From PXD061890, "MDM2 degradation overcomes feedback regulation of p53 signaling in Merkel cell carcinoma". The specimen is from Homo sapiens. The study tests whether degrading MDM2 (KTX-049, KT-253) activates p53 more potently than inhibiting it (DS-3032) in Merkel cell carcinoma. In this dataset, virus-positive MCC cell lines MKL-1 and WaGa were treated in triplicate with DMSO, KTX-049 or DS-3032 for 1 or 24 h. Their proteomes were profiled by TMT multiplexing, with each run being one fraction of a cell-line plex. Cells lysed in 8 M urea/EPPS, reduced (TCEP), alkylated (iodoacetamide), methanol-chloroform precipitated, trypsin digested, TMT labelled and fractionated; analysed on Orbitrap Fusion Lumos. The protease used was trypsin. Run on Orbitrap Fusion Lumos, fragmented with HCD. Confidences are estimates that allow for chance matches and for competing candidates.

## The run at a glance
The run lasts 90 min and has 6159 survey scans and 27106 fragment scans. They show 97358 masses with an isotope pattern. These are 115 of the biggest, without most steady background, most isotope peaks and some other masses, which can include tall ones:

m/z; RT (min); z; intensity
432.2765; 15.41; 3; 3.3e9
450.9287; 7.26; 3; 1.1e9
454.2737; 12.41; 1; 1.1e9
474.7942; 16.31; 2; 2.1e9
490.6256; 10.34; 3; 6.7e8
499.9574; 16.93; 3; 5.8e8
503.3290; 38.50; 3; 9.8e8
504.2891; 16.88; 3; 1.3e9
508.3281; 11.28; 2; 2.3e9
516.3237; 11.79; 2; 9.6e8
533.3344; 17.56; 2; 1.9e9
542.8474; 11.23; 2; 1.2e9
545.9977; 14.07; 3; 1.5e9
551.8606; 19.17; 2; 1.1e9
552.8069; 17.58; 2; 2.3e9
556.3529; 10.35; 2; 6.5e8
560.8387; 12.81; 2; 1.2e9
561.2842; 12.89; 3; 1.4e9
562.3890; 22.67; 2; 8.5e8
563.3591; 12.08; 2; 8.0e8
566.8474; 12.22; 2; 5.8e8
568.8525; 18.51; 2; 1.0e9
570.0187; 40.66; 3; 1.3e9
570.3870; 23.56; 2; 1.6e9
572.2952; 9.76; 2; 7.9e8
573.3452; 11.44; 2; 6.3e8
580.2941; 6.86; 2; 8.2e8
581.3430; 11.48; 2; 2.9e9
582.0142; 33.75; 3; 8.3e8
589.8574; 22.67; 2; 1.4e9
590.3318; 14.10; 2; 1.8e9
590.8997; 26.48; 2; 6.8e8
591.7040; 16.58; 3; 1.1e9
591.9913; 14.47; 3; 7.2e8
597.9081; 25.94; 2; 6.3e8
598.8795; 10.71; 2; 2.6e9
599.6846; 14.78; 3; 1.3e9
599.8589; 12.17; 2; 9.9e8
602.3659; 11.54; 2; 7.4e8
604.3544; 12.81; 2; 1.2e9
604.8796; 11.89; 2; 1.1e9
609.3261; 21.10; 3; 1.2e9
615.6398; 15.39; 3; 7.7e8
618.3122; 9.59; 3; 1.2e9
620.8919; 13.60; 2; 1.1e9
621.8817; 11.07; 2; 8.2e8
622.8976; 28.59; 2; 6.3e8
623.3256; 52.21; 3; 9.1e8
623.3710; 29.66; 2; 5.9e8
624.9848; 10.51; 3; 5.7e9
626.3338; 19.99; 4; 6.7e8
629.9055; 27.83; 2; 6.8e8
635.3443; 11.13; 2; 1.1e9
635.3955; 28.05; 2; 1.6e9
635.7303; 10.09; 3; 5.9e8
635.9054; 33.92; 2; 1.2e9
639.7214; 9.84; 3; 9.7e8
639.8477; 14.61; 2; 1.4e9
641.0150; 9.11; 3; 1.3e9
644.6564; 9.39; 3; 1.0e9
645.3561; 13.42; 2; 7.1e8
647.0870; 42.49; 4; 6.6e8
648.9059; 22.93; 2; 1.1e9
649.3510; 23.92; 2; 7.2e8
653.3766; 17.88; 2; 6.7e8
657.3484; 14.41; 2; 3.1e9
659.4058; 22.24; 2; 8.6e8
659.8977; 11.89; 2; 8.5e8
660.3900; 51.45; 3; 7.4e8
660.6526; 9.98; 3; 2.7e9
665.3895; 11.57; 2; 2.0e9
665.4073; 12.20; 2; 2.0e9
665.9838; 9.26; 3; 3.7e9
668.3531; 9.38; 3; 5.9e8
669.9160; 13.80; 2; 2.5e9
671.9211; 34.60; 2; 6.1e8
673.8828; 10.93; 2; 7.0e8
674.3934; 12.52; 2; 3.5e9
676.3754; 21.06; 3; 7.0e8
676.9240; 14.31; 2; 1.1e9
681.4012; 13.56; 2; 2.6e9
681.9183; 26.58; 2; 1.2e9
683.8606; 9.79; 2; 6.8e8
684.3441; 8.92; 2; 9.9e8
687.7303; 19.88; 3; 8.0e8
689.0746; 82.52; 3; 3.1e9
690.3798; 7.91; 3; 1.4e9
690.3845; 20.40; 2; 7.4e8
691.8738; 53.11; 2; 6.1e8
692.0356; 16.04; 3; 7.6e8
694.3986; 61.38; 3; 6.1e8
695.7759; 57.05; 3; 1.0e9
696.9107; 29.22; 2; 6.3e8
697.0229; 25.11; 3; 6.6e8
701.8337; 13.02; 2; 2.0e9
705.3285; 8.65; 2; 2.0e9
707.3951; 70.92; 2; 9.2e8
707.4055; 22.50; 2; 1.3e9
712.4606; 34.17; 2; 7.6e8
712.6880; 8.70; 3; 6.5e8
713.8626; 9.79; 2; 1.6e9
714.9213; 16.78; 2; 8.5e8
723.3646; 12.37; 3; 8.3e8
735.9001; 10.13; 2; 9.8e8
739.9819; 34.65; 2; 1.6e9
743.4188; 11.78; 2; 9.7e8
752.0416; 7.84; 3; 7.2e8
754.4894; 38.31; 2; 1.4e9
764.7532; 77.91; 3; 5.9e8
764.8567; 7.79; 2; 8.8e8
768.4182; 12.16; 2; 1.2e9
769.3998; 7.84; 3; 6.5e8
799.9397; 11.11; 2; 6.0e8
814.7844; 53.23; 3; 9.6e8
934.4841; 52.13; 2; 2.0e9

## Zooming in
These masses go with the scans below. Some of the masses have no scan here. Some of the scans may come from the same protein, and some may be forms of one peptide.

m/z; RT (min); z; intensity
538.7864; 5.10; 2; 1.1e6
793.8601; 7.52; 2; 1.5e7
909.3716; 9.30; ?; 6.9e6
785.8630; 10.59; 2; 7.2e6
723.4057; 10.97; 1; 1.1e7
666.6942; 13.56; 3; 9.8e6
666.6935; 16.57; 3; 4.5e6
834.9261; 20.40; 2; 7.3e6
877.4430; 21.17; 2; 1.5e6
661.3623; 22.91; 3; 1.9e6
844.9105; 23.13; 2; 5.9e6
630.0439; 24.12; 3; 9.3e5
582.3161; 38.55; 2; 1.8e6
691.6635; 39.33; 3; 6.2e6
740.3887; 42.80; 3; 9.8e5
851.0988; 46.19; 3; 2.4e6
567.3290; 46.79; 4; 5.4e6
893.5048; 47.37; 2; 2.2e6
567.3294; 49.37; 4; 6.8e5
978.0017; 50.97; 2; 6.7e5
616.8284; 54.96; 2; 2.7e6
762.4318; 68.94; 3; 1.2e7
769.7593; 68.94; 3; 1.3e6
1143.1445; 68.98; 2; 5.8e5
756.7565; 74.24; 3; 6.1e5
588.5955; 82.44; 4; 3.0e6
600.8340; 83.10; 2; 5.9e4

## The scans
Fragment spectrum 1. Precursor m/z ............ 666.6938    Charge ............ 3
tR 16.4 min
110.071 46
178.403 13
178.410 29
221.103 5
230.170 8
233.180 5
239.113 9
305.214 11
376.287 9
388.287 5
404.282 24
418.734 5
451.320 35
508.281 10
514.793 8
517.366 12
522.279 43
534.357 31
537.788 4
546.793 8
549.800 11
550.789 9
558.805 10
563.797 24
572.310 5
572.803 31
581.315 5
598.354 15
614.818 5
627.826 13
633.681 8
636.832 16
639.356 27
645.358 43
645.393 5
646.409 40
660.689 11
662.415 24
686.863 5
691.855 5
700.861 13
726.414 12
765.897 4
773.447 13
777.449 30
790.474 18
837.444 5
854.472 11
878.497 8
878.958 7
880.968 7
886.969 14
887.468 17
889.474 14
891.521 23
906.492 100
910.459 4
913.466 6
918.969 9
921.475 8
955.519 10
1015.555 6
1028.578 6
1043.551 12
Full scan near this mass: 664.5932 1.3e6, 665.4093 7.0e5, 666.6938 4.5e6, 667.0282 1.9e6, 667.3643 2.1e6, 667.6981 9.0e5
Labelled peaks: 906.492: b5; 110.071: imm. H; 645.358: parent-CH4SO^3; 522.279: b6^2; 646.409: b3; 451.320: y1; 534.357: y2-CH4SO; 572.803: b7^2; 777.449: b4; 404.282: b1; 563.797: b7-H2O^2; 662.415: y3-CH4SO; 891.521: y5-CH4SO; 790.474: y4-CH4SO; 636.832: b8^2; 598.354: y2; 627.826: b8-H2O^2; 700.861: b9^2; 1043.551: b6; 517.366: b2; 726.414: y3; 660.689: parent-H2O^3; 305.214: whole tag; 854.472: y4; 955.519: y5; 376.287: a1; 239.113: int HT; 514.793: y6-CH4SO^2; 878.497: a5; 546.793: y6^2; 1028.578: y6-CH4SO; 1015.555: a6; 691.855: b9-H2O^2; 221.103: int HT-H2O; 837.444: y4-NH3; 537.788: y6-H2O^2
Best hit: [TMTpro]-VLEMEHTQQM[Oxidation]K[TMTpro]
Est. probability: 99%
Also possible: nothing close
Protein: Dysbindin (DTNBP1, Q96EV8)

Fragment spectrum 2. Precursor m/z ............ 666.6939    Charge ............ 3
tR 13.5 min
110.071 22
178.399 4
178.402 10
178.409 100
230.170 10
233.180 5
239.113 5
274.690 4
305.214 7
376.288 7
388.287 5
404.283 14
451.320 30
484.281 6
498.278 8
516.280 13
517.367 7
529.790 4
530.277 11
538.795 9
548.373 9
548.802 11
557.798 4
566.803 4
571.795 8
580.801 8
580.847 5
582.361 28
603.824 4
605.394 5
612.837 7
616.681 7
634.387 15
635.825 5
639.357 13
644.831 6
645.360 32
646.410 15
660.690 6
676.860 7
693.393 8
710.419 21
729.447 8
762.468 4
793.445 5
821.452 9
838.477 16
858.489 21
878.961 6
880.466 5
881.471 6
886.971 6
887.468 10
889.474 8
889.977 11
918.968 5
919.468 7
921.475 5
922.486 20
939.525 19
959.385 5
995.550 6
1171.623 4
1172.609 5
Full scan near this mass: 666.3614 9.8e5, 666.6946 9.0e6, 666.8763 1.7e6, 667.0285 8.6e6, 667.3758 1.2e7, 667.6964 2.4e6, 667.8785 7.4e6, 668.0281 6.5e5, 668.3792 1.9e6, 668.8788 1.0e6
Same precursor as scan 1, but 3 min earlier. A modification may sit on another residue here, which would move the fragments between the two sites. Recurring here: that scan's b1, b2, b3 and y1.
Labelled peaks: 645.360: parent-CH4SO^3; 451.320: y1; 582.361: y2; 110.071: imm. H; 710.419: y3; 858.489: b5-CH4SO; 922.486: b5; 939.525: y5; 838.477: y4; 646.410: b3; 404.283: b1; 530.277: b6^2; 821.452: y4-NH3; 538.795: y6^2; 571.795: b7-H2O^2; 729.447: b4-CH4SO; 693.393: y3-NH3; 580.801: b7^2; 517.367: b2; 376.288: a1; 305.214: whole tag; 660.690: parent-H2O^3; 995.550: b6-CH4SO; 644.831: b8^2; 793.445: b4; 635.825: b8-H2O^2; 529.790: y6-H2O^2
Best hit: [TMTpro]-VLEM[Oxidation]EHTQQMK[TMTpro]
Est. probability: 99%
Also possible: nothing close
Protein: Dysbindin (DTNBP1, Q96EV8)

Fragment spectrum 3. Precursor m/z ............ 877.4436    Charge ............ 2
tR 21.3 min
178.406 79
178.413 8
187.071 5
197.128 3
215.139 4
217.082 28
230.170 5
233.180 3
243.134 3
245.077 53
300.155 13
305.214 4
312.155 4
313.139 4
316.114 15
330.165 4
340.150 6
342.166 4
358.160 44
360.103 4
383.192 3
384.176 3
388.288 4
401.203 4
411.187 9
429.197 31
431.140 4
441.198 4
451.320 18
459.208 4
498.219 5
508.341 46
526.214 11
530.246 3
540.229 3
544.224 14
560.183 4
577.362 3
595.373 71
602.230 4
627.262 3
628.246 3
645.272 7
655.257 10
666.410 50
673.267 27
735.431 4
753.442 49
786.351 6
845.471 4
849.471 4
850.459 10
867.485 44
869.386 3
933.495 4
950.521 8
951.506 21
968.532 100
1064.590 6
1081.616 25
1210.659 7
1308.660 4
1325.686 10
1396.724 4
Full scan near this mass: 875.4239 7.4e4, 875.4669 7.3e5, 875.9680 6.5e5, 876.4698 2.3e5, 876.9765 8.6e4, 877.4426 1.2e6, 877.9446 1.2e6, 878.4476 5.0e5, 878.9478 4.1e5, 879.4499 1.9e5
Labelled peaks: 968.532: y7; 595.373: y3; 245.077: b2; 666.410: y4; 753.442: y5; 508.341: y2; 867.485: y6; 358.160: b3; 429.197: b4; 217.082: a2; 673.267: b6; 1081.616: y8; 951.506: y7-NH3; 451.320: y1; 316.114: int ADE; 544.224: b5; 300.155: int LAD; 526.214: b5-H2O; 655.257: b6-H2O; 1325.686: y10; 850.459: y6-NH3; 411.187: b4-H2O; 950.521: y7-H2O; 1210.659: y9; 645.272: a6; 1064.590: y8-NH3; 786.351: b7; 340.150: b3-H2O; 187.071: int AD; 735.431: y5-H2O; 305.214: whole tag; 330.165: a3; 459.208: int DEIT; 1396.724: y11; 1308.660: y10-NH3; 401.203: a4; 215.139: int IT; 849.471: y6-H2O; 577.362: y3-H2O; 243.134: int EL; 197.128: int IT-H2O; 869.386: b8-H2O
Best hit: DELADEITNSASGK[TMTpro]
Est. probability: 99%
Also possible: nothing close
Protein: Myosin-10 (MYH10, P35580)

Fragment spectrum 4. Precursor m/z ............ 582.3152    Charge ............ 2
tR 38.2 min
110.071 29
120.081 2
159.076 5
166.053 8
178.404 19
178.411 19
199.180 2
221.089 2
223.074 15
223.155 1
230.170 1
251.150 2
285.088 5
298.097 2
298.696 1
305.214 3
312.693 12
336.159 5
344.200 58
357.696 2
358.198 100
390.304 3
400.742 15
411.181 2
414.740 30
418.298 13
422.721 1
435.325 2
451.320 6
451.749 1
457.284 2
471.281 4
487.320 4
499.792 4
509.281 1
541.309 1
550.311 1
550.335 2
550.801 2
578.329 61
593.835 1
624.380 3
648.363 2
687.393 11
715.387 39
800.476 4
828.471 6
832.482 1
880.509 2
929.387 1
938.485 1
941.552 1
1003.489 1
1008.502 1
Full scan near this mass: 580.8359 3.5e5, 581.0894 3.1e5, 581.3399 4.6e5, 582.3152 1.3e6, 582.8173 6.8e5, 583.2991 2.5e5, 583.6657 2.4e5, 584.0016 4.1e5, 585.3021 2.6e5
Labelled peaks: 578.329: b2; 715.387: b3; 414.740: b4^2; 110.071: imm. H; 223.074: y2; 418.298: b1; 687.393: a3; 166.053: y1; 828.471: b4; 159.076: y2-CH4SO; 336.159: y3; 800.476: a4; 471.281: b5^2; 499.792: b6^2; 390.304: a1; 305.214: whole tag; 550.335: a2; 411.181: int C[Carbamidomethyl]HL; 298.097: int C[Carbamidomethyl]H; 251.150: int HL; 941.552: b5; 223.155: int HL-CO
Best hit: [TMTpro]-LC[Carbamidomethyl]HLLGM[Oxidation]
Est. probability: 98%
Also possible: nothing close
Protein: Myosin-10 (MYH10, P35580) (or a close relative)

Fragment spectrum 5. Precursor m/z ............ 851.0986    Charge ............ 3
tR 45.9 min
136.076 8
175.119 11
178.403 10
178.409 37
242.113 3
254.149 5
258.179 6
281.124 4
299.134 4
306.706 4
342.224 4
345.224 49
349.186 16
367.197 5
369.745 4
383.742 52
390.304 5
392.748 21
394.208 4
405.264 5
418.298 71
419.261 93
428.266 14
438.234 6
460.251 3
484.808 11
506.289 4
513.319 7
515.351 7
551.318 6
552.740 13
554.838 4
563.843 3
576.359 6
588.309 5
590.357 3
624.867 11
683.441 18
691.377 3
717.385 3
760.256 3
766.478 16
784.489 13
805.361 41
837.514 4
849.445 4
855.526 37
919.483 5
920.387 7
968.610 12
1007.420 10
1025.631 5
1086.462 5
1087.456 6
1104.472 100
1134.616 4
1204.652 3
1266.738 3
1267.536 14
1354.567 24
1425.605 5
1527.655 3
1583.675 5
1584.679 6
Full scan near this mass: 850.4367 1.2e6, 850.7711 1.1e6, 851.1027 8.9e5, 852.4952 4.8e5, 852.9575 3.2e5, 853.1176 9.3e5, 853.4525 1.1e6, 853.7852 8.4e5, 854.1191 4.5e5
Labelled peaks: 1104.472: y11; 418.298: b1; 345.224: y3; 805.361: y8; 855.526: b6; 1354.567: y13; 683.441: b4; 766.478: b5-H2O; 1267.536: y12; 784.489: b5; 552.740: y11^2; 968.610: b7; 175.119: y1; 1007.420: y10; 136.076: imm. Y; 920.387: y9; 515.351: b2; 438.234: int PPATA; 1087.456: y11-NH3; 1584.679: y16 iso1; 551.318: int PPATAL; 1425.605: y14; 1086.462: y11-H2O; 390.304: a1; 367.197: int PPAT; 1025.631: b8; 588.309: y6; 1583.675: y16; 837.514: b6-H2O; 1266.738: b11-H2O; 460.251: y4
Best hit: [TMTpro]-LPPATALGTASYPSDGC[Carbamidomethyl]GADGLR
Est. probability: 99%
Also possible: nothing close
Protein: Nucleolar protein 4-like (NOL4L, Q96MY1)

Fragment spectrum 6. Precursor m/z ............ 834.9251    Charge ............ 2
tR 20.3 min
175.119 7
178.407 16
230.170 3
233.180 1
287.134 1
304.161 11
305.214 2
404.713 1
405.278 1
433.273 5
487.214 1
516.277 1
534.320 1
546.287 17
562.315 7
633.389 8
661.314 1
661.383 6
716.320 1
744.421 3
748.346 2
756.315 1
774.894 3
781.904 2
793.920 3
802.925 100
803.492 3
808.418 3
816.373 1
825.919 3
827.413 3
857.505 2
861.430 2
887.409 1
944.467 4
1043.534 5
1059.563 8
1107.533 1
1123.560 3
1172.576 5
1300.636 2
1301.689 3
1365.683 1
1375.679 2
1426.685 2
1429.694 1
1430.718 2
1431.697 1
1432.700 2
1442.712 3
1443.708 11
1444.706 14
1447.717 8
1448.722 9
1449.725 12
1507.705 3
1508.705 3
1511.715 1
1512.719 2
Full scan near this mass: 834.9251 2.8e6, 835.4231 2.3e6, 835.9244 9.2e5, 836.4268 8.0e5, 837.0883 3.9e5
Labelled peaks: 802.925: parent-CH4SO^2; 546.287: y4; 304.161: y2; 1059.563: b7-CH4SO; 633.389: a3; 175.119: y1; 562.315: b2; 661.383: b3; 1043.534: y9-CH4SO; 1172.576: y10-CH4SO; 433.273: b1; 944.467: y8-CH4SO; 744.421: b4-CH4SO; 1301.689: b9-CH4SO; 808.418: b4; 1123.560: b7; 825.919: parent-H2O^2; 748.346: y6; 861.430: y7; 305.214: whole tag; 857.505: b5-CH4SO; 287.134: y2-NH3; 661.314: y5; 1365.683: b9; 405.278: a1; 534.320: a2; 1107.533: y9
Best hit: [TMTpro]-QEVM[Oxidation]ISDLEER
Est. probability: 99%
Also possible: nothing close
Protein: Myosin-10 (MYH10, P35580)

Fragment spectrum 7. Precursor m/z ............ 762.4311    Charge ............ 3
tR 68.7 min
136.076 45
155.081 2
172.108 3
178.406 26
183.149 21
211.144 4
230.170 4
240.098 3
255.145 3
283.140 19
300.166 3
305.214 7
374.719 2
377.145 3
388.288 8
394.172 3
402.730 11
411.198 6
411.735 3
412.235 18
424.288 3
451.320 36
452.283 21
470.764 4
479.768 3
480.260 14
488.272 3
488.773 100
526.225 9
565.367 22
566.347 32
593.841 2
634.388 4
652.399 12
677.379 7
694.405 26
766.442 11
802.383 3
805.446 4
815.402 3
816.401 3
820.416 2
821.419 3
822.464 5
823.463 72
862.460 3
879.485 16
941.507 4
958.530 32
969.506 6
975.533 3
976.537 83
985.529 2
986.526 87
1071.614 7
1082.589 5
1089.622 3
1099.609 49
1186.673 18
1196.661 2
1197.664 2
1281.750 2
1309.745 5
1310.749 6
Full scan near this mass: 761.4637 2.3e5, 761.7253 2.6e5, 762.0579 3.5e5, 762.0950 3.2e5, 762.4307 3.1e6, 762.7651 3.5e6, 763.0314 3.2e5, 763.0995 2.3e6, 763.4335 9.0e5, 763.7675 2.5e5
Labelled peaks: 488.773: y6^2; 986.526: b6; 976.537: y6; 823.463: b5; 1099.609: b7; 136.076: imm. Y; 451.320: y1; 958.530: y6-H2O; 566.347: y2; 694.405: y3; 565.367: b2; 183.149: int IP-CO; 452.283: b1; 283.140: int PGQ; 1186.673: y8; 879.485: y5; 480.260: y6-NH3^2; 652.399: b3; 766.442: b4; 402.730: y4-H2O^2; 526.225: int PGQQD; 1071.614: y7-H2O; 305.214: whole tag; 677.379: y3-NH3; 411.198: int PGQQ; 969.506: b6-NH3; 1310.749: b9 iso1; 1309.745: b9; 822.464: y4; 1082.589: b7-NH3; 805.446: b5-H2O; 211.144: int IP; 634.388: b3-H2O; 1089.622: y7; 479.768: y6-H2O^2; 411.735: y4^2; 424.288: a1; 862.460: y5-NH3; 1197.664: b8 iso1; 1196.661: b8; 155.081: int PG; 593.841: y8^2; 1281.750: y9-H2O
Best hit: [TMTpro]-FLSNGYIPIPGQQDK[TMTpro]
Est. probability: 99%
Also possible: nothing close
Protein: Myosin-10 (MYH10, P35580)

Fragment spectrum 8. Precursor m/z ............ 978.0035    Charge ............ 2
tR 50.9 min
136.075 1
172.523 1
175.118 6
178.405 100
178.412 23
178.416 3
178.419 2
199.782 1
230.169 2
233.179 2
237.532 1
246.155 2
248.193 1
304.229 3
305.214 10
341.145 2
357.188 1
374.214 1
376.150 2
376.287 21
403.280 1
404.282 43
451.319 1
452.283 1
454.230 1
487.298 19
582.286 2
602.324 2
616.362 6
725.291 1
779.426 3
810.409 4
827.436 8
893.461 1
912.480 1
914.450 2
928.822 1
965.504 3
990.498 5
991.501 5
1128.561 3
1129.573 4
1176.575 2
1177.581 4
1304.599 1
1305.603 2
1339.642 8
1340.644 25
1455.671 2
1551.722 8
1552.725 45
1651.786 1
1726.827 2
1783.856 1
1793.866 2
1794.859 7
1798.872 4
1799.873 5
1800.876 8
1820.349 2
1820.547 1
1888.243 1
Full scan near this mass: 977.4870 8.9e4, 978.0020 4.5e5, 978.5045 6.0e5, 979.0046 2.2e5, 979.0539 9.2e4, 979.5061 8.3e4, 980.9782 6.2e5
Labelled peaks: 404.282: b1; 376.287: a1; 487.298: y4; 305.214: whole tag; 1339.642: y10; 1551.722: y12; 827.436: y7; 616.362: b3; 175.118: y1; 991.501: y8 iso1; 990.498: y8; 1129.573: b6 iso1; 810.409: y7-NH3; 779.426: b4; 965.504: b5; 1128.561: b6; 582.286: int PQDLQ; 341.145: int PQD; 602.324: y5; 376.150: int PDY; 246.155: y2; 1176.575: y9; 725.291: int PDYWY; 374.214: y3; 454.230: int PQDL; 357.188: y3-NH3; 136.075: imm. Y
Best hit: [TMTpro]-VPDYWYPQDLQAR
Est. probability: 99%
Also possible: nothing close
Protein: Glutathione S-transferase theta-1 (GSTT1, P30711)

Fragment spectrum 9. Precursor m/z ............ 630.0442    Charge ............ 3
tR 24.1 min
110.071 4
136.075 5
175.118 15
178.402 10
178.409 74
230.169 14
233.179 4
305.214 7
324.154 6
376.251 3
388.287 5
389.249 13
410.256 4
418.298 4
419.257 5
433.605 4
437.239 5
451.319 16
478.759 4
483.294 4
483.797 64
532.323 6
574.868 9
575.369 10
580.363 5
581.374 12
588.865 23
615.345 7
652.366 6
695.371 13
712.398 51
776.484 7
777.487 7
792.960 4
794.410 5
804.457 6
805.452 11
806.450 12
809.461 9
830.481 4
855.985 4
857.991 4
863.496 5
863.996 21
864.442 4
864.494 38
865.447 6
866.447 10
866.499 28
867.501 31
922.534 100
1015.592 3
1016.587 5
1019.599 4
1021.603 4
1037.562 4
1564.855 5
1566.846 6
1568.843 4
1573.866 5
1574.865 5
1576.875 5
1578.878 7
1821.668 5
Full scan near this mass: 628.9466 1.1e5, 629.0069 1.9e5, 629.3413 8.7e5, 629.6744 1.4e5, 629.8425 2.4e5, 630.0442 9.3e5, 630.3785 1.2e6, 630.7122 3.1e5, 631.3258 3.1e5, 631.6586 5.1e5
Labelled peaks: 922.534: y8; 483.797: b3^2; 712.398: y6; 588.865: b5^2; 175.118: y1; 389.249: y3; 695.371: y6-NH3; 305.214: whole tag; 615.345: y5; 532.323: b4^2; 324.154: int PPE; 419.257: b1; 437.239: int IPPE; 1037.562: y9
Best hit: [TMTpro]-NK[TMTpro]DPIPPELTR
Est. probability: 99%
Also possible: nothing close
Protein: Unconventional myosin-XIX (MYO19, Q96H55)

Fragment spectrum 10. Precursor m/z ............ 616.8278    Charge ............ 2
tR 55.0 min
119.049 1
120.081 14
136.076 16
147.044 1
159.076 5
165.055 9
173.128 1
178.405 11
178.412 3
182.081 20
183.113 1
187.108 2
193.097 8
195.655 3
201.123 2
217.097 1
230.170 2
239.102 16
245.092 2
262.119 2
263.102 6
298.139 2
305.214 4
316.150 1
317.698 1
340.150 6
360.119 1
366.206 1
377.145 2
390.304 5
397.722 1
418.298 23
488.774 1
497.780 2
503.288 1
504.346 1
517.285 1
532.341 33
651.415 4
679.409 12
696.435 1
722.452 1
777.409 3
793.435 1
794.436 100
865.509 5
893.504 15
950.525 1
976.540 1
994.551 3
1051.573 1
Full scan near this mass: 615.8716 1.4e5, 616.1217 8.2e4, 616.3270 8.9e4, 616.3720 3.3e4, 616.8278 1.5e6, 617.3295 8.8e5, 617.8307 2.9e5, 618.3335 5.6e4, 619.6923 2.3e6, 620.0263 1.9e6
Labelled peaks: 794.436: b4; 532.341: b2; 418.298: b1; 182.081: y1; 136.076: imm. Y; 239.102: y2; 893.504: b5; 120.081: imm. F; 679.409: b3; 340.150: y3; 263.102: int FD; 390.304: a1; 865.509: a5; 159.076: int TG; 651.415: a3; 305.214: whole tag; 994.551: b6; 777.409: b4-NH3; 201.123: int VT; 377.145: int NFD; 262.119: int NF; 298.139: int DVT-H2O; 504.346: a2; 1051.573: b7; 173.128: int VT-CO; 316.150: int DVT; 183.113: int VT-H2O; 976.540: b6-H2O
Best hit: [TMTpro]-INFDVTGY
Est. probability: 99%
Also possible: nothing close
Protein: Myosin-10 (MYH10, P35580) (or a close relative)

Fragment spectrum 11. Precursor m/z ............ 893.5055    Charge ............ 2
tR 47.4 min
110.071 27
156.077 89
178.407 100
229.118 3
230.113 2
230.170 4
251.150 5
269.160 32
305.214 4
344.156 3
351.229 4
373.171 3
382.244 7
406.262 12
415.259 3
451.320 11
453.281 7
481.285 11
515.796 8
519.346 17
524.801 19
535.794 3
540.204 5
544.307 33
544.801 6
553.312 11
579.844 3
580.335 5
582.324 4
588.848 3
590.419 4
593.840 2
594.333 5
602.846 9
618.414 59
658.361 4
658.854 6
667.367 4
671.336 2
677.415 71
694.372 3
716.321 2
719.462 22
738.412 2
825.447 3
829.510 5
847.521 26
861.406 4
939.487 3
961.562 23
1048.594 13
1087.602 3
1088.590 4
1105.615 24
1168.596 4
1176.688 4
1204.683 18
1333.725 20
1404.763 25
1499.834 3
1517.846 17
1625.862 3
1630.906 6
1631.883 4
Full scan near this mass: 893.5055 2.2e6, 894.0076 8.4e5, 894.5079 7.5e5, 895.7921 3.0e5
Labelled peaks: 156.077: y1; 618.414: b3; 269.160: y2; 110.071: imm. H; 847.521: b5; 1404.763: b11; 1105.615: b8; 961.562: b6; 719.462: b4; 1333.725: b10; 1204.683: b9; 519.346: b2; 1517.846: b12; 1048.594: b7; 406.262: b1; 453.281: y4; 382.244: y3; 829.510: b5-H2O; 251.150: y2-H2O; 1176.688: a9; 1168.596: y11; 582.324: y5; 305.214: whole tag; 1088.590: b8-NH3; 590.419: a3; 1087.602: b8-H2O; 373.171: int SGVE; 825.447: y8; 1499.834: b12-H2O; 939.487: y9; 344.156: int TQN; 229.118: int VE; 738.412: y7; 230.113: int TQ
Best hit: [TMTpro]-TLVTQNSGVEALIH
Est. probability: 99%
Also possible: nothing close
Protein: Junction plakoglobin (JUP, P14923)

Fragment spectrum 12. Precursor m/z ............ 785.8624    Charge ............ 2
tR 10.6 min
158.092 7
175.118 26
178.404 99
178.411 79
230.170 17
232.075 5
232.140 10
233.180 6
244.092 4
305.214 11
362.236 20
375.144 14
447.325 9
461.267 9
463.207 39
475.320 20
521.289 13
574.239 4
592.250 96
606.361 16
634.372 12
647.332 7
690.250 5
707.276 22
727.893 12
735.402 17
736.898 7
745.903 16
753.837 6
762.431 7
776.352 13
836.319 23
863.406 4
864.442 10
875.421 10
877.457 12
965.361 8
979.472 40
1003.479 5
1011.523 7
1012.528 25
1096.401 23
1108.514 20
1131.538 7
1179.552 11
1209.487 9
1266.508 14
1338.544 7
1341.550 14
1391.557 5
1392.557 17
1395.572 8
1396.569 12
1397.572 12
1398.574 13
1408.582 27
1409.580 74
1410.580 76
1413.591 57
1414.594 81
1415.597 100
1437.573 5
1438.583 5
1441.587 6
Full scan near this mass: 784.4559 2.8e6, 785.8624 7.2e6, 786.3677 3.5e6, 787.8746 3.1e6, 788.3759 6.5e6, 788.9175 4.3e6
Labelled peaks: 592.250: y5; 979.472: b6; 463.207: y4; 175.118: y1; 836.319: y7; 1096.401: y9; 707.276: y6; 362.236: b1; 475.320: b2; 1108.514: b7; 735.402: b4; 606.361: b3; 375.144: y3-NH3; 305.214: whole tag; 1179.552: b8; 864.442: b5; 232.140: y2; 447.325: a2; 1209.487: y10; 965.361: y8; 158.092: y1-NH3; 690.250: y6-NH3; 574.239: y5-H2O
Best hit: [TMTpro]-GIMEEDEAC[Carbamidomethyl]GR
Est. probability: 99%
Also possible: nothing close
Protein: Junction plakoglobin (JUP, P14923)

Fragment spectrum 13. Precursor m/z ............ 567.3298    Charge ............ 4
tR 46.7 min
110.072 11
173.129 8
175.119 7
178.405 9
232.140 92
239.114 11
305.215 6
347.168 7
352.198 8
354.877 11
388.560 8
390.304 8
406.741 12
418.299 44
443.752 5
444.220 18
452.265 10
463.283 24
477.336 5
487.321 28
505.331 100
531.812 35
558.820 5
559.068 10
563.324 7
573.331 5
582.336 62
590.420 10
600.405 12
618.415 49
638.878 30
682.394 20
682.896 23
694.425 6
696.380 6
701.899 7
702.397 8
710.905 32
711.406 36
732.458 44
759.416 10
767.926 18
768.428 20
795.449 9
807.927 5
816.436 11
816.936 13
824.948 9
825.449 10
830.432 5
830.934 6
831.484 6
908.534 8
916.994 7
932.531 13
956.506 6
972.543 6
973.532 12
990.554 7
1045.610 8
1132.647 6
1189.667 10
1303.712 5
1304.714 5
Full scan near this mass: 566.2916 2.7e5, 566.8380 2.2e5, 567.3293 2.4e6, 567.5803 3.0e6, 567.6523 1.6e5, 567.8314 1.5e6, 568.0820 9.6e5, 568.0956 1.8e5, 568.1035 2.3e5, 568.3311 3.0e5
Labelled peaks: 505.331: b2; 232.140: y2; 582.336: y10^2; 618.415: b3; 418.299: b1; 732.458: b4; 711.406: y13^2 iso1; 531.812: y9^2; 710.905: y13^2; 638.878: y11^2; 487.321: b2-H2O; 463.283: y8^2; 682.896: y12^2 iso1; 682.394: y12^2; 768.428: y14^2 iso1; 767.926: y14^2; 444.220: y4; 816.936: y15-NH3^2 iso1; 600.405: b3-H2O; 406.741: y7^2; 973.532: b7-NH3; 239.114: int TH; 354.877: y9^3; 110.072: imm. H; 816.436: y15-NH3^2; 825.449: y15^2 iso1; 590.420: a3; 759.416: y14-NH3^2; 824.948: y15^2; 795.449: y7-NH3; 702.397: y13-NH3^2; 352.198: int ITH; 388.560: y10^3; 908.534: y8-NH3; 390.304: a1; 175.119: y1; 347.168: y3; 990.554: b7; 701.899: y13-H2O^2; 972.543: b7-H2O; 305.215: whole tag; 696.380: y6-NH3; 573.331: y10-H2O^2; 477.336: a2
Best hit: [TMTpro]-LSLNNGSITHLVIRPN[Deamidated]GR
Est. probability: 99%
Also possible: nothing close
Protein: Serine/threonine-protein phosphatase PGAM5, mitochondrial (PGAM5, Q96HS1)

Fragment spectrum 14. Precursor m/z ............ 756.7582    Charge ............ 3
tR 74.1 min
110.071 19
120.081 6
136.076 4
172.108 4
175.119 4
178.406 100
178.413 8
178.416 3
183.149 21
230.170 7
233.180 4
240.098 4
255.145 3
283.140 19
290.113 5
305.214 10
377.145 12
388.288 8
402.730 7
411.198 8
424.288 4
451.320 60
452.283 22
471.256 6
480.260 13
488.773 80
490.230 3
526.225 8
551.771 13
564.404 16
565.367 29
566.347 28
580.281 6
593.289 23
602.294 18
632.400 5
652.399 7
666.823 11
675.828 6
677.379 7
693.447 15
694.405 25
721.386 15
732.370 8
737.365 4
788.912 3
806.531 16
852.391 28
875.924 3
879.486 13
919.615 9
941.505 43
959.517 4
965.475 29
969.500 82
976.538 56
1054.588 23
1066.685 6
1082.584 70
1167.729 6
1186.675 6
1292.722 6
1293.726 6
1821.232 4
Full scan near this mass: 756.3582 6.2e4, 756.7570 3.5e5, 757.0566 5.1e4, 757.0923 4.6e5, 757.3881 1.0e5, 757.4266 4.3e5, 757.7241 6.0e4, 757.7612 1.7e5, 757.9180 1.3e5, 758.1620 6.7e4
Against scan 7, the neutral mass is about 17.02 Da lighter. Recurring here: that scan's b3, y1, y2, y3, y5, y6, y6^2 and y8. Moved by the same mass: scan 7's b6 to 969.500, b7 to 1082.584, b9 to 1292.722.
Labelled peaks: 969.500: b6; 488.773: y6^2; 1082.584: b7; 451.320: y1; 976.538: y6; 941.505: a6; 565.367: b2; 566.347: y2; 694.405: y3; 1054.588: a7; 452.283: b1; 283.140: int PGQ; 879.486: y5; 480.260: y6-NH3^2; 305.214: whole tag; 411.198: int PGQQ; 526.225: int PGQQD; 402.730: y4-H2O^2; 677.379: y3-NH3; 652.399: b3; 120.081: imm. F; 1293.726: b9 iso1; 1186.675: y8; 1292.722: b9; 136.076: imm. Y; 424.288: a1; 959.517: y6-NH3
Best hit: [TMTpro]-FLSN[Ammonia-loss]GYIPIPGQQDK[TMTpro]
Est. probability: 70%
Also possible: other - 30%
Protein: Myosin-10 (MYH10, P35580), if the peptide is right

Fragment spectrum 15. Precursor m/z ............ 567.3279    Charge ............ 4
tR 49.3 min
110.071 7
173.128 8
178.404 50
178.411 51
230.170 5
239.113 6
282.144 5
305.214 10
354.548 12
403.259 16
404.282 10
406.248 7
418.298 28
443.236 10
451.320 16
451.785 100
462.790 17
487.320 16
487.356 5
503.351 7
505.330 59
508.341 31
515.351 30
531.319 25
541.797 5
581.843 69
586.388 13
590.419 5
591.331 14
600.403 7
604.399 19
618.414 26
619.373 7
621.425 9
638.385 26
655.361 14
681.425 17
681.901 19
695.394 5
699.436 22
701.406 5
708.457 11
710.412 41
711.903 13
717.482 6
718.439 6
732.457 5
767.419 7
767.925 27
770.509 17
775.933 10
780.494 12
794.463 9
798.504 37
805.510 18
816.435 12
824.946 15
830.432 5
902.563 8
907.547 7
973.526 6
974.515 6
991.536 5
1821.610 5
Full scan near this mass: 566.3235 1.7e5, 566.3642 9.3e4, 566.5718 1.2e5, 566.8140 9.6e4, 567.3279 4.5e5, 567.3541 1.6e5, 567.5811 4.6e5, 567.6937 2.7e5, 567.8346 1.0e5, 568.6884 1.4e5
The same precursor as scan 13, but 3 min later. A modification may sit on another residue here, which would move the fragments between the two sites. Shared peaks include scan 13's b1, b2, b3, b4, y14^2 and y15^2.
Labelled peaks: 581.843: y10^2; 505.330: b2; 710.412: y13^2; 418.298: b1; 767.925: y14^2; 618.414: b3; 638.385: y11^2; 531.319: y9^2; 681.901: y12^2; 462.790: y8^2; 487.320: b2-H2O; 824.946: y15^2; 354.548: y9^3; 816.435: y15-NH3^2; 305.214: whole tag; 443.236: y4; 794.463: y7-NH3; 600.403: b3-H2O; 907.547: y8-NH3; 406.248: y7^2; 110.071: imm. H; 974.515: b7-NH3; 973.526: b7-H2O; 239.113: int TH; 590.419: a3; 991.536: b7; 695.394: y6-NH3; 732.457: b4; 701.406: y13-H2O^2
Best hit: [TMTpro]-LSLNN[Deamidated]GSITHLVIRPNGR
Est. probability: 99%
Also possible: nothing close
Protein: Serine/threonine-protein phosphatase PGAM5, mitochondrial (PGAM5, Q96HS1)

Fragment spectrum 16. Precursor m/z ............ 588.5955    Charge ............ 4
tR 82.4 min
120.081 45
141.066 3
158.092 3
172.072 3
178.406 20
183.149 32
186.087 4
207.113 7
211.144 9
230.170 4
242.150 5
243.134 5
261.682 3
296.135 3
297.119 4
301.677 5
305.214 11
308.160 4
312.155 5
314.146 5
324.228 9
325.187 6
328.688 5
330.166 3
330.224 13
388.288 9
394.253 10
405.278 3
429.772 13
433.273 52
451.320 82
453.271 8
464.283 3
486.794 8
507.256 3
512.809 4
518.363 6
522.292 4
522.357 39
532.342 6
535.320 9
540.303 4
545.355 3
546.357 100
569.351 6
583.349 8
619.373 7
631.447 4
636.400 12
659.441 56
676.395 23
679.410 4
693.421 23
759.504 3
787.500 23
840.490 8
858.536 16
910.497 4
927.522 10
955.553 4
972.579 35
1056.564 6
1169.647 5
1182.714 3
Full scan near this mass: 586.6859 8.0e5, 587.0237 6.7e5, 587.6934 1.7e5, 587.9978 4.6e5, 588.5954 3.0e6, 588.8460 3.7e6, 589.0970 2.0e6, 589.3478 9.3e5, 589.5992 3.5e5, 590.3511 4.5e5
Labelled peaks: 546.357: b2; 451.320: y1; 659.441: b3; 433.273: b1; 120.081: imm. F; 522.357: y2; 972.579: b6; 183.149: int PI-CO; 787.500: b4; 693.421: y4; 676.395: y4-NH3; 858.536: b5; 636.400: y3; 305.214: whole tag; 927.522: y6; 211.144: int PI; 324.228: int PIL; 453.271: int PILE; 840.490: y5; 619.373: y3-NH3; 325.187: int NPI; 518.363: a2; 1056.564: y7; 242.150: int LQ; 314.146: int QAN; 243.134: int LE; 312.155: int LES-H2O; 1169.647: y8; 910.497: y6-NH3; 955.553: b6-NH3; 631.447: a3; 186.087: int AN; 540.303: int PILES; 330.166: int LES; 261.682: y2^2; 405.278: a1; 172.072: int GN; 759.504: a4; 158.092: int AN-CO; 1182.714: b8
Best hit: [TMTpro]-QLLQANPILESFGNAK[TMTpro]
Est. probability: 99%
Also possible: nothing close
Protein: Myosin-10 (MYH10, P35580)

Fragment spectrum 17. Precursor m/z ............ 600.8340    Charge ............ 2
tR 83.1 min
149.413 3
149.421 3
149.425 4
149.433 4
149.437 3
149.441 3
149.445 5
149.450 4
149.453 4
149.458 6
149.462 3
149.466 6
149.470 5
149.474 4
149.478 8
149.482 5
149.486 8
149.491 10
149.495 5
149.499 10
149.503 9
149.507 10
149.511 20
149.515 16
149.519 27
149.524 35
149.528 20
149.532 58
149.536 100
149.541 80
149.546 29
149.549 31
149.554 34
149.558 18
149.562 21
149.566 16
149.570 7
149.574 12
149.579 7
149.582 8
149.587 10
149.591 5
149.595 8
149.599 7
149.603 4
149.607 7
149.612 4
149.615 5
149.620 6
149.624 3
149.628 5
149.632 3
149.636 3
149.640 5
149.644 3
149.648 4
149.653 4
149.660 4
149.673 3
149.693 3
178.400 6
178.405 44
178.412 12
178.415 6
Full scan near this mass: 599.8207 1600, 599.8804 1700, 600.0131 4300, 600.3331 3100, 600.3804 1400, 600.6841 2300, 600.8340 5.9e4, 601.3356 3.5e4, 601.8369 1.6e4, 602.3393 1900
Labelled peaks: no assignments
Best hit: not identified

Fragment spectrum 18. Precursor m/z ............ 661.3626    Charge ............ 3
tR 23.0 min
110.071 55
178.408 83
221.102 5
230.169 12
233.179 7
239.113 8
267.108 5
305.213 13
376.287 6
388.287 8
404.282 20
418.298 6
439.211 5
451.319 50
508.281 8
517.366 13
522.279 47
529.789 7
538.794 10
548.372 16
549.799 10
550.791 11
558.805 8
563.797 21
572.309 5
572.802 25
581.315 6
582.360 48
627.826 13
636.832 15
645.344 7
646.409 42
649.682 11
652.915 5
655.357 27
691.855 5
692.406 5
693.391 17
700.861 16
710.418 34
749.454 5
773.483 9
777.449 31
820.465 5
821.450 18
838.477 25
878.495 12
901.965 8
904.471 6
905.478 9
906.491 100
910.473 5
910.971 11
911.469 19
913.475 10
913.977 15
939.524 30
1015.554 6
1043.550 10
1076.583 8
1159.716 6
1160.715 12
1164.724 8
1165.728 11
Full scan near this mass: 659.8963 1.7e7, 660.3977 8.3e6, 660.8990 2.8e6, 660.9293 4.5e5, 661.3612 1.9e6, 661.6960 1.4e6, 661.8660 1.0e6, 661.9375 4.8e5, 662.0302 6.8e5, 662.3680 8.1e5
Relative to scan 1, this peptide measures about 15.99 Da lighter. Shared peaks include that scan's b4, b5, b6, b6^2, b7^2, b8^2, b9^2 and y1. Shifted by that mass, divided by the ion's charge: that scan's y2 to 582.360, y3 to 710.418, y4 to 838.477, y5 to 939.524, y6^2 to 538.794.
Labelled peaks: 906.491: b5; 110.071: imm. H; 451.319: y1; 582.360: y2; 522.279: b6^2; 646.409: b3; 710.418: y3; 777.449: b4; 939.524: y5; 655.357: parent-H2O^3; 838.477: y4; 572.802: b7^2; 563.797: b7-H2O^2; 404.282: b1; 821.450: y4-NH3; 693.391: y3-NH3; 700.861: b9^2; 636.832: b8^2; 305.213: whole tag; 627.826: b8-H2O^2; 517.366: b2; 878.495: a5; 1043.550: b6; 538.794: y6^2; 239.113: int HT; 1076.583: y6; 529.789: y6-H2O^2; 376.287: a1; 1015.554: a6; 820.465: y4-H2O; 692.406: y3-H2O; 749.454: a4; 221.102: int HT-H2O; 691.855: b9-H2O^2; 267.108: int EH
Best hit: [TMTpro]-VLEMEHTQQMK[TMTpro]
Est. probability: 99%
Also possible: nothing close
Protein: Dysbindin (DTNBP1, Q96EV8)

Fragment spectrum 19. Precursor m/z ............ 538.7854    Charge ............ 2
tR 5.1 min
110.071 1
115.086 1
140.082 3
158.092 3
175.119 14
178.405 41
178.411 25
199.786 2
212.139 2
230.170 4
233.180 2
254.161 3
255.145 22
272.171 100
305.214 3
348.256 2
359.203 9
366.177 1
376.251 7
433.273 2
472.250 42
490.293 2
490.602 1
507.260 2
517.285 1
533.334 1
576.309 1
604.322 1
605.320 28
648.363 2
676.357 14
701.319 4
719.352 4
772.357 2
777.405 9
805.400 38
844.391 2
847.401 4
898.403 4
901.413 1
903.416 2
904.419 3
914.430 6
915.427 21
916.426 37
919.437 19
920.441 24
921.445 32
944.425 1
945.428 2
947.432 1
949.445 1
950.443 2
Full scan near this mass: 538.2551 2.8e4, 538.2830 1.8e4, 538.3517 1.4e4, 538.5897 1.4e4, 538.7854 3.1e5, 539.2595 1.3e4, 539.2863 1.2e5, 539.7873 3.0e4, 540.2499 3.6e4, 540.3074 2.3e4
Labelled peaks: 272.171: y2; 472.250: y4; 805.400: b6; 605.320: b4; 255.145: y2-NH3; 676.357: b5; 175.119: y1; 777.405: a6; 376.251: b1; 701.319: y7; 254.161: y2-H2O; 158.092: y1-NH3; 305.214: whole tag; 433.273: b2; 490.293: b3; 348.256: a1; 648.363: a5
Best hit: [TMTpro]-AGGDAEPR
Est. probability: 99%
Also possible: nothing close
Protein: Serine/threonine-protein phosphatase PGAM5, mitochondrial (PGAM5, Q96HS1)

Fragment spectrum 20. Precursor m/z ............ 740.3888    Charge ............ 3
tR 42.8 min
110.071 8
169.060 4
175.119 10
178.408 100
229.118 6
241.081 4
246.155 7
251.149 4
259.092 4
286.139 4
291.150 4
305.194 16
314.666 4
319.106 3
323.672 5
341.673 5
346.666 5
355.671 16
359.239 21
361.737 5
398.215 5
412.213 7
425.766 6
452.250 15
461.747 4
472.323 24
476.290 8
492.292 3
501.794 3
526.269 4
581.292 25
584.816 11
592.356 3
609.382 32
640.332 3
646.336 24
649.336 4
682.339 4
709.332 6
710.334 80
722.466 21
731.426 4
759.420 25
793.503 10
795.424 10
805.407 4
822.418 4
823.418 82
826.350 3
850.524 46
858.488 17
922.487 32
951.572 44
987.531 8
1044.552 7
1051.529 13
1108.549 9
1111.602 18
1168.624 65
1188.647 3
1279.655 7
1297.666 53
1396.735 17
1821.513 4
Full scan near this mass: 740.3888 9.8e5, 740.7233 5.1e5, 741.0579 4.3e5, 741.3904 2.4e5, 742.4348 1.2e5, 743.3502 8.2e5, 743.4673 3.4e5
Labelled peaks: 823.418: b4; 710.334: b3; 1168.624: y11; 1297.666: y12; 850.524: y8; 951.572: y9; 609.382: y5; 922.487: b5; 581.292: b2; 759.420: b4-CH4SO; 646.336: b3-CH4SO; 472.323: y4; 722.466: y6; 359.239: y3; 1111.602: y10; 858.488: b5-CH4SO; 1396.735: y13; 305.194: y5^2; 452.250: b1; 1051.529: b6; 584.816: y11^2; 175.119: y1; 793.503: y7; 795.424: a4; 1108.549: b7; 476.290: y9^2; 110.071: imm. H; 987.531: b6-CH4SO; 1044.552: b7-CH4SO; 246.155: y2; 1279.655: y12-H2O; 425.766: y8^2; 229.118: int VE; 361.737: y6^2; 259.092: int EE; 649.336: y12^2; 805.407: b4-H2O; 241.081: int EE-H2O; 251.149: int LH; 682.339: a3; 286.139: int VEG; 592.356: y5-NH3; 640.332: y12-H2O^2; 319.106: int GC[Carbamidomethyl]T
Best hit: [TMTpro]-M[Oxidation]EEIVEGC[Carbamidomethyl]TGALHILAR
Est. probability: 99%
Also possible: nothing close
Protein: Junction plakoglobin (JUP, P14923) (or a close relative)

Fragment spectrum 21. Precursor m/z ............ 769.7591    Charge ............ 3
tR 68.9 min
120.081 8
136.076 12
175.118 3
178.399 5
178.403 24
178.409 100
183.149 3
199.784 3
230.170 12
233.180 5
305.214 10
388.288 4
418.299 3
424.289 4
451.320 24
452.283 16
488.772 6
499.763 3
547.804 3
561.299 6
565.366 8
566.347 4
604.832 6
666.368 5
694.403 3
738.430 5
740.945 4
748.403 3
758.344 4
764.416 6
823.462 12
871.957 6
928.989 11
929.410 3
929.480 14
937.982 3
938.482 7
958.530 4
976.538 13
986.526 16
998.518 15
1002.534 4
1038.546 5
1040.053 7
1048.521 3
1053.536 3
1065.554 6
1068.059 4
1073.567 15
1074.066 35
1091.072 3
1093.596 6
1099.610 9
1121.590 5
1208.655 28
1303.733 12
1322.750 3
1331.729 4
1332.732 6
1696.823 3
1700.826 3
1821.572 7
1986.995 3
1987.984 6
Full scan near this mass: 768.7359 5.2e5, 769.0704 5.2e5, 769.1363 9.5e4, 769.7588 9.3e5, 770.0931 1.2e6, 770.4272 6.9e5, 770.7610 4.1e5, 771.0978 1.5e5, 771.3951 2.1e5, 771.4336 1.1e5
Labelled peaks: no assignments
Best hit: not identified

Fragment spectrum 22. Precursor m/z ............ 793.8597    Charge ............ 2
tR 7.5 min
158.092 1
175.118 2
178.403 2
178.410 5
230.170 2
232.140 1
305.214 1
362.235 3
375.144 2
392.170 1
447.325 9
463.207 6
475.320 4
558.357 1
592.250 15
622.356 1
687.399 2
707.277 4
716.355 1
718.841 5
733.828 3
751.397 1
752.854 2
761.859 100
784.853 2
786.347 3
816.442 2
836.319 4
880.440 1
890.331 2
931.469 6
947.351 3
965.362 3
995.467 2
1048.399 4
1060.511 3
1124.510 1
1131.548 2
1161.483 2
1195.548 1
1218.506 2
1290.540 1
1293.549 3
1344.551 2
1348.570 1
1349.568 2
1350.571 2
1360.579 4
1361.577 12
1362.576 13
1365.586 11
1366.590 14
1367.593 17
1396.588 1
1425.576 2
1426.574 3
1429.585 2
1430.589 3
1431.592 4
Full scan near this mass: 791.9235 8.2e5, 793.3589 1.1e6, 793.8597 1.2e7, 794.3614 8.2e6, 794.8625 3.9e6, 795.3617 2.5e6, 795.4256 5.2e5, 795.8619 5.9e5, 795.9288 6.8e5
Compared with scan 12, the neutral mass is about 15.99 Da heavier. Recurring here: that scan's b2, y1, y2, y4, y5, y6, y7 and y8. Shifted by that mass: that scan's b3 to 622.356, b4 to 751.397, b5 to 880.440, b6 to 995.467, b7 to 1124.510.
Labelled peaks: 761.859: parent-CH4SO^2; 592.250: y5; 447.325: a2; 463.207: y4; 931.469: b6-CH4SO; 707.277: y6; 475.320: b2; 1048.399: y9-CH4SO; 836.319: y7; 1060.511: b7-CH4SO; 947.351: y8-H2O; 362.235: b1; 965.362: y8; 375.144: y3-NH3; 175.118: y1; 1131.548: b8-CH4SO; 995.467: b6; 1161.483: y10-CH4SO; 784.853: parent-H2O^2; 687.399: b4-CH4SO; 816.442: b5-CH4SO; 1124.510: b7; 232.140: y2; 158.092: y1-NH3; 1195.548: b8; 558.357: b3-CH4SO; 751.397: b4; 392.170: y3; 305.214: whole tag; 622.356: b3; 880.440: b5
Best hit: [TMTpro]-GIM[Oxidation]EEDEAC[Carbamidomethyl]GR
Est. probability: 99%
Also possible: nothing close
Protein: Junction plakoglobin (JUP, P14923)

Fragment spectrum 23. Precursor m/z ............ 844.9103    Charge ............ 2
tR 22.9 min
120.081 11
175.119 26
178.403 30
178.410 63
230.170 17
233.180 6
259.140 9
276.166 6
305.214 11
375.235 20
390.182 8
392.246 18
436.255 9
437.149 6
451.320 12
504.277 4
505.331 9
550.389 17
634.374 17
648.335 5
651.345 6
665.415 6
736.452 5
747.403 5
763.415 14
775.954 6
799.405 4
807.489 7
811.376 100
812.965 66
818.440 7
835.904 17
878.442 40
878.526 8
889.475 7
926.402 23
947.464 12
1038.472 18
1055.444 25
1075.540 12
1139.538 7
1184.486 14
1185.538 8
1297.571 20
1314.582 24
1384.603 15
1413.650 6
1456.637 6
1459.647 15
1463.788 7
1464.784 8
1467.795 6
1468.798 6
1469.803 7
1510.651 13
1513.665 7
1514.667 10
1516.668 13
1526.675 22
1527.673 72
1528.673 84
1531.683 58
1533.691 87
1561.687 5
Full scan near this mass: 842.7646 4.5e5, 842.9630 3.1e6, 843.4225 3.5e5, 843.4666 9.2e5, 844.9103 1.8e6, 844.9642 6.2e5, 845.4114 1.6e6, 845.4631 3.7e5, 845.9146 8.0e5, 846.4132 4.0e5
Labelled peaks: 811.376: y6; 878.442: b5; 175.119: y1; 1055.444: y8; 1314.582: b8; 926.402: y7; 1297.571: y10; 375.235: y3; 1038.472: b6; 392.246: b1; 835.904: parent-H2O^2; 634.374: b3; 1184.486: y9; 763.415: b4; 305.214: whole tag; 120.081: imm. F; 259.140: y2-NH3; 505.331: b2; 1185.538: b7; 1413.650: b9; 651.345: y5; 437.149: int C[Carbamidomethyl]FE; 276.166: y2; 504.277: y4
Best hit: [TMTpro]-SLEEDC[Carbamidomethyl]FEVTR
Est. probability: 99%
Also possible: nothing close
Protein: Unconventional myosin-XIX (MYO19, Q96H55)

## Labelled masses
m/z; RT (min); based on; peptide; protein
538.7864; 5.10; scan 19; [TMTpro]-AGGDAEPR; PGAM5
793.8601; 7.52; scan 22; [TMTpro]-GIM[Oxidation]EEDEAC[Carbamidomethyl]GR; JUP
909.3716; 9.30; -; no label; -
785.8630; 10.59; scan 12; [TMTpro]-GIMEEDEAC[Carbamidomethyl]GR; JUP
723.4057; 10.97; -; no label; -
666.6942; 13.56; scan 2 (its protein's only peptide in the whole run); [TMTpro]-VLEM[Oxidation]EHTQQMK[TMTpro]; DTNBP1 (rests on one peptide)
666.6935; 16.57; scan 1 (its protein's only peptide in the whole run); [TMTpro]-VLEMEHTQQM[Oxidation]K[TMTpro]; DTNBP1 (rests on one peptide)
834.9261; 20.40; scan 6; [TMTpro]-QEVM[Oxidation]ISDLEER; MYH10
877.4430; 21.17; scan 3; DELADEITNSASGK[TMTpro]; MYH10
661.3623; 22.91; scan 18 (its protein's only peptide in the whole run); [TMTpro]-VLEMEHTQQMK[TMTpro]; DTNBP1 (rests on one peptide)
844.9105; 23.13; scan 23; [TMTpro]-SLEEDC[Carbamidomethyl]FEVTR; MYO19
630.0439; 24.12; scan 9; [TMTpro]-NK[TMTpro]DPIPPELTR; MYO19
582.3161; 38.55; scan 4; [TMTpro]-LC[Carbamidomethyl]HLLGM[Oxidation]; MYH10 (or a close relative)
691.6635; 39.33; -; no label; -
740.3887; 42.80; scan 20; [TMTpro]-M[Oxidation]EEIVEGC[Carbamidomethyl]TGALHILAR; JUP (or a close relative)
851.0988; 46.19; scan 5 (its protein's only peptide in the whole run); [TMTpro]-LPPATALGTASYPSDGC[Carbamidomethyl]GADGLR; NOL4L (rests on one peptide)
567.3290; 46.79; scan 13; [TMTpro]-LSLNNGSITHLVIRPN[Deamidated]GR; PGAM5
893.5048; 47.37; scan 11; [TMTpro]-TLVTQNSGVEALIH; JUP
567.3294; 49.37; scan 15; [TMTpro]-LSLNN[Deamidated]GSITHLVIRPNGR; PGAM5
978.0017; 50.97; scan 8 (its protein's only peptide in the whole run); [TMTpro]-VPDYWYPQDLQAR; GSTT1 (rests on one peptide)
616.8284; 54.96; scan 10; [TMTpro]-INFDVTGY; MYH10 (or a close relative)
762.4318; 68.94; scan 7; [TMTpro]-FLSNGYIPIPGQQDK[TMTpro]; MYH10
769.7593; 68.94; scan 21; no label; -
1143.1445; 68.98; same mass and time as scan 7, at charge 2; [TMTpro]-FLSNGYIPIPGQQDK[TMTpro]; MYH10
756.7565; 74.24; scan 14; [TMTpro]-FLSN[Ammonia-loss]GYIPIPGQQDK[TMTpro] (uncertain); MYH10, if the peptide is right
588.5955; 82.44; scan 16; [TMTpro]-QLLQANPILESFGNAK[TMTpro]; MYH10
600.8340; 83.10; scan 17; no label; -

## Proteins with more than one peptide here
- Scans 3, 4, 6, 7, 10 and 16: 6 peptides of Myosin-10 (MYH10, P35580). These scans cover residues 217-232, 248-255, 309-323, 381-387, 1032-1042 and 1711-1724 of its 1976 residues. 2 of the peptides could also come from a close relative. Scan 14 may belong here too.
- Scans 9 and 23: 2 peptides of Unconventional myosin-XIX (MYO19, Q96H55). These scans cover residues 270-280 and 547-557 of its 970 residues.
- Scans 11, 12, 20 and 22: 3 peptides of Junction plakoglobin (JUP, P14923). These scans cover residues 41-51, 427-440 and 556-572 of its 745 residues. 1 of the peptides could also come from a close relative.
- Scans 13, 15 and 19: 2 peptides of Serine/threonine-protein phosphatase PGAM5, mitochondrial (PGAM5, Q96HS1). These scans cover residues 33-40 and 252-269 of its 289 residues.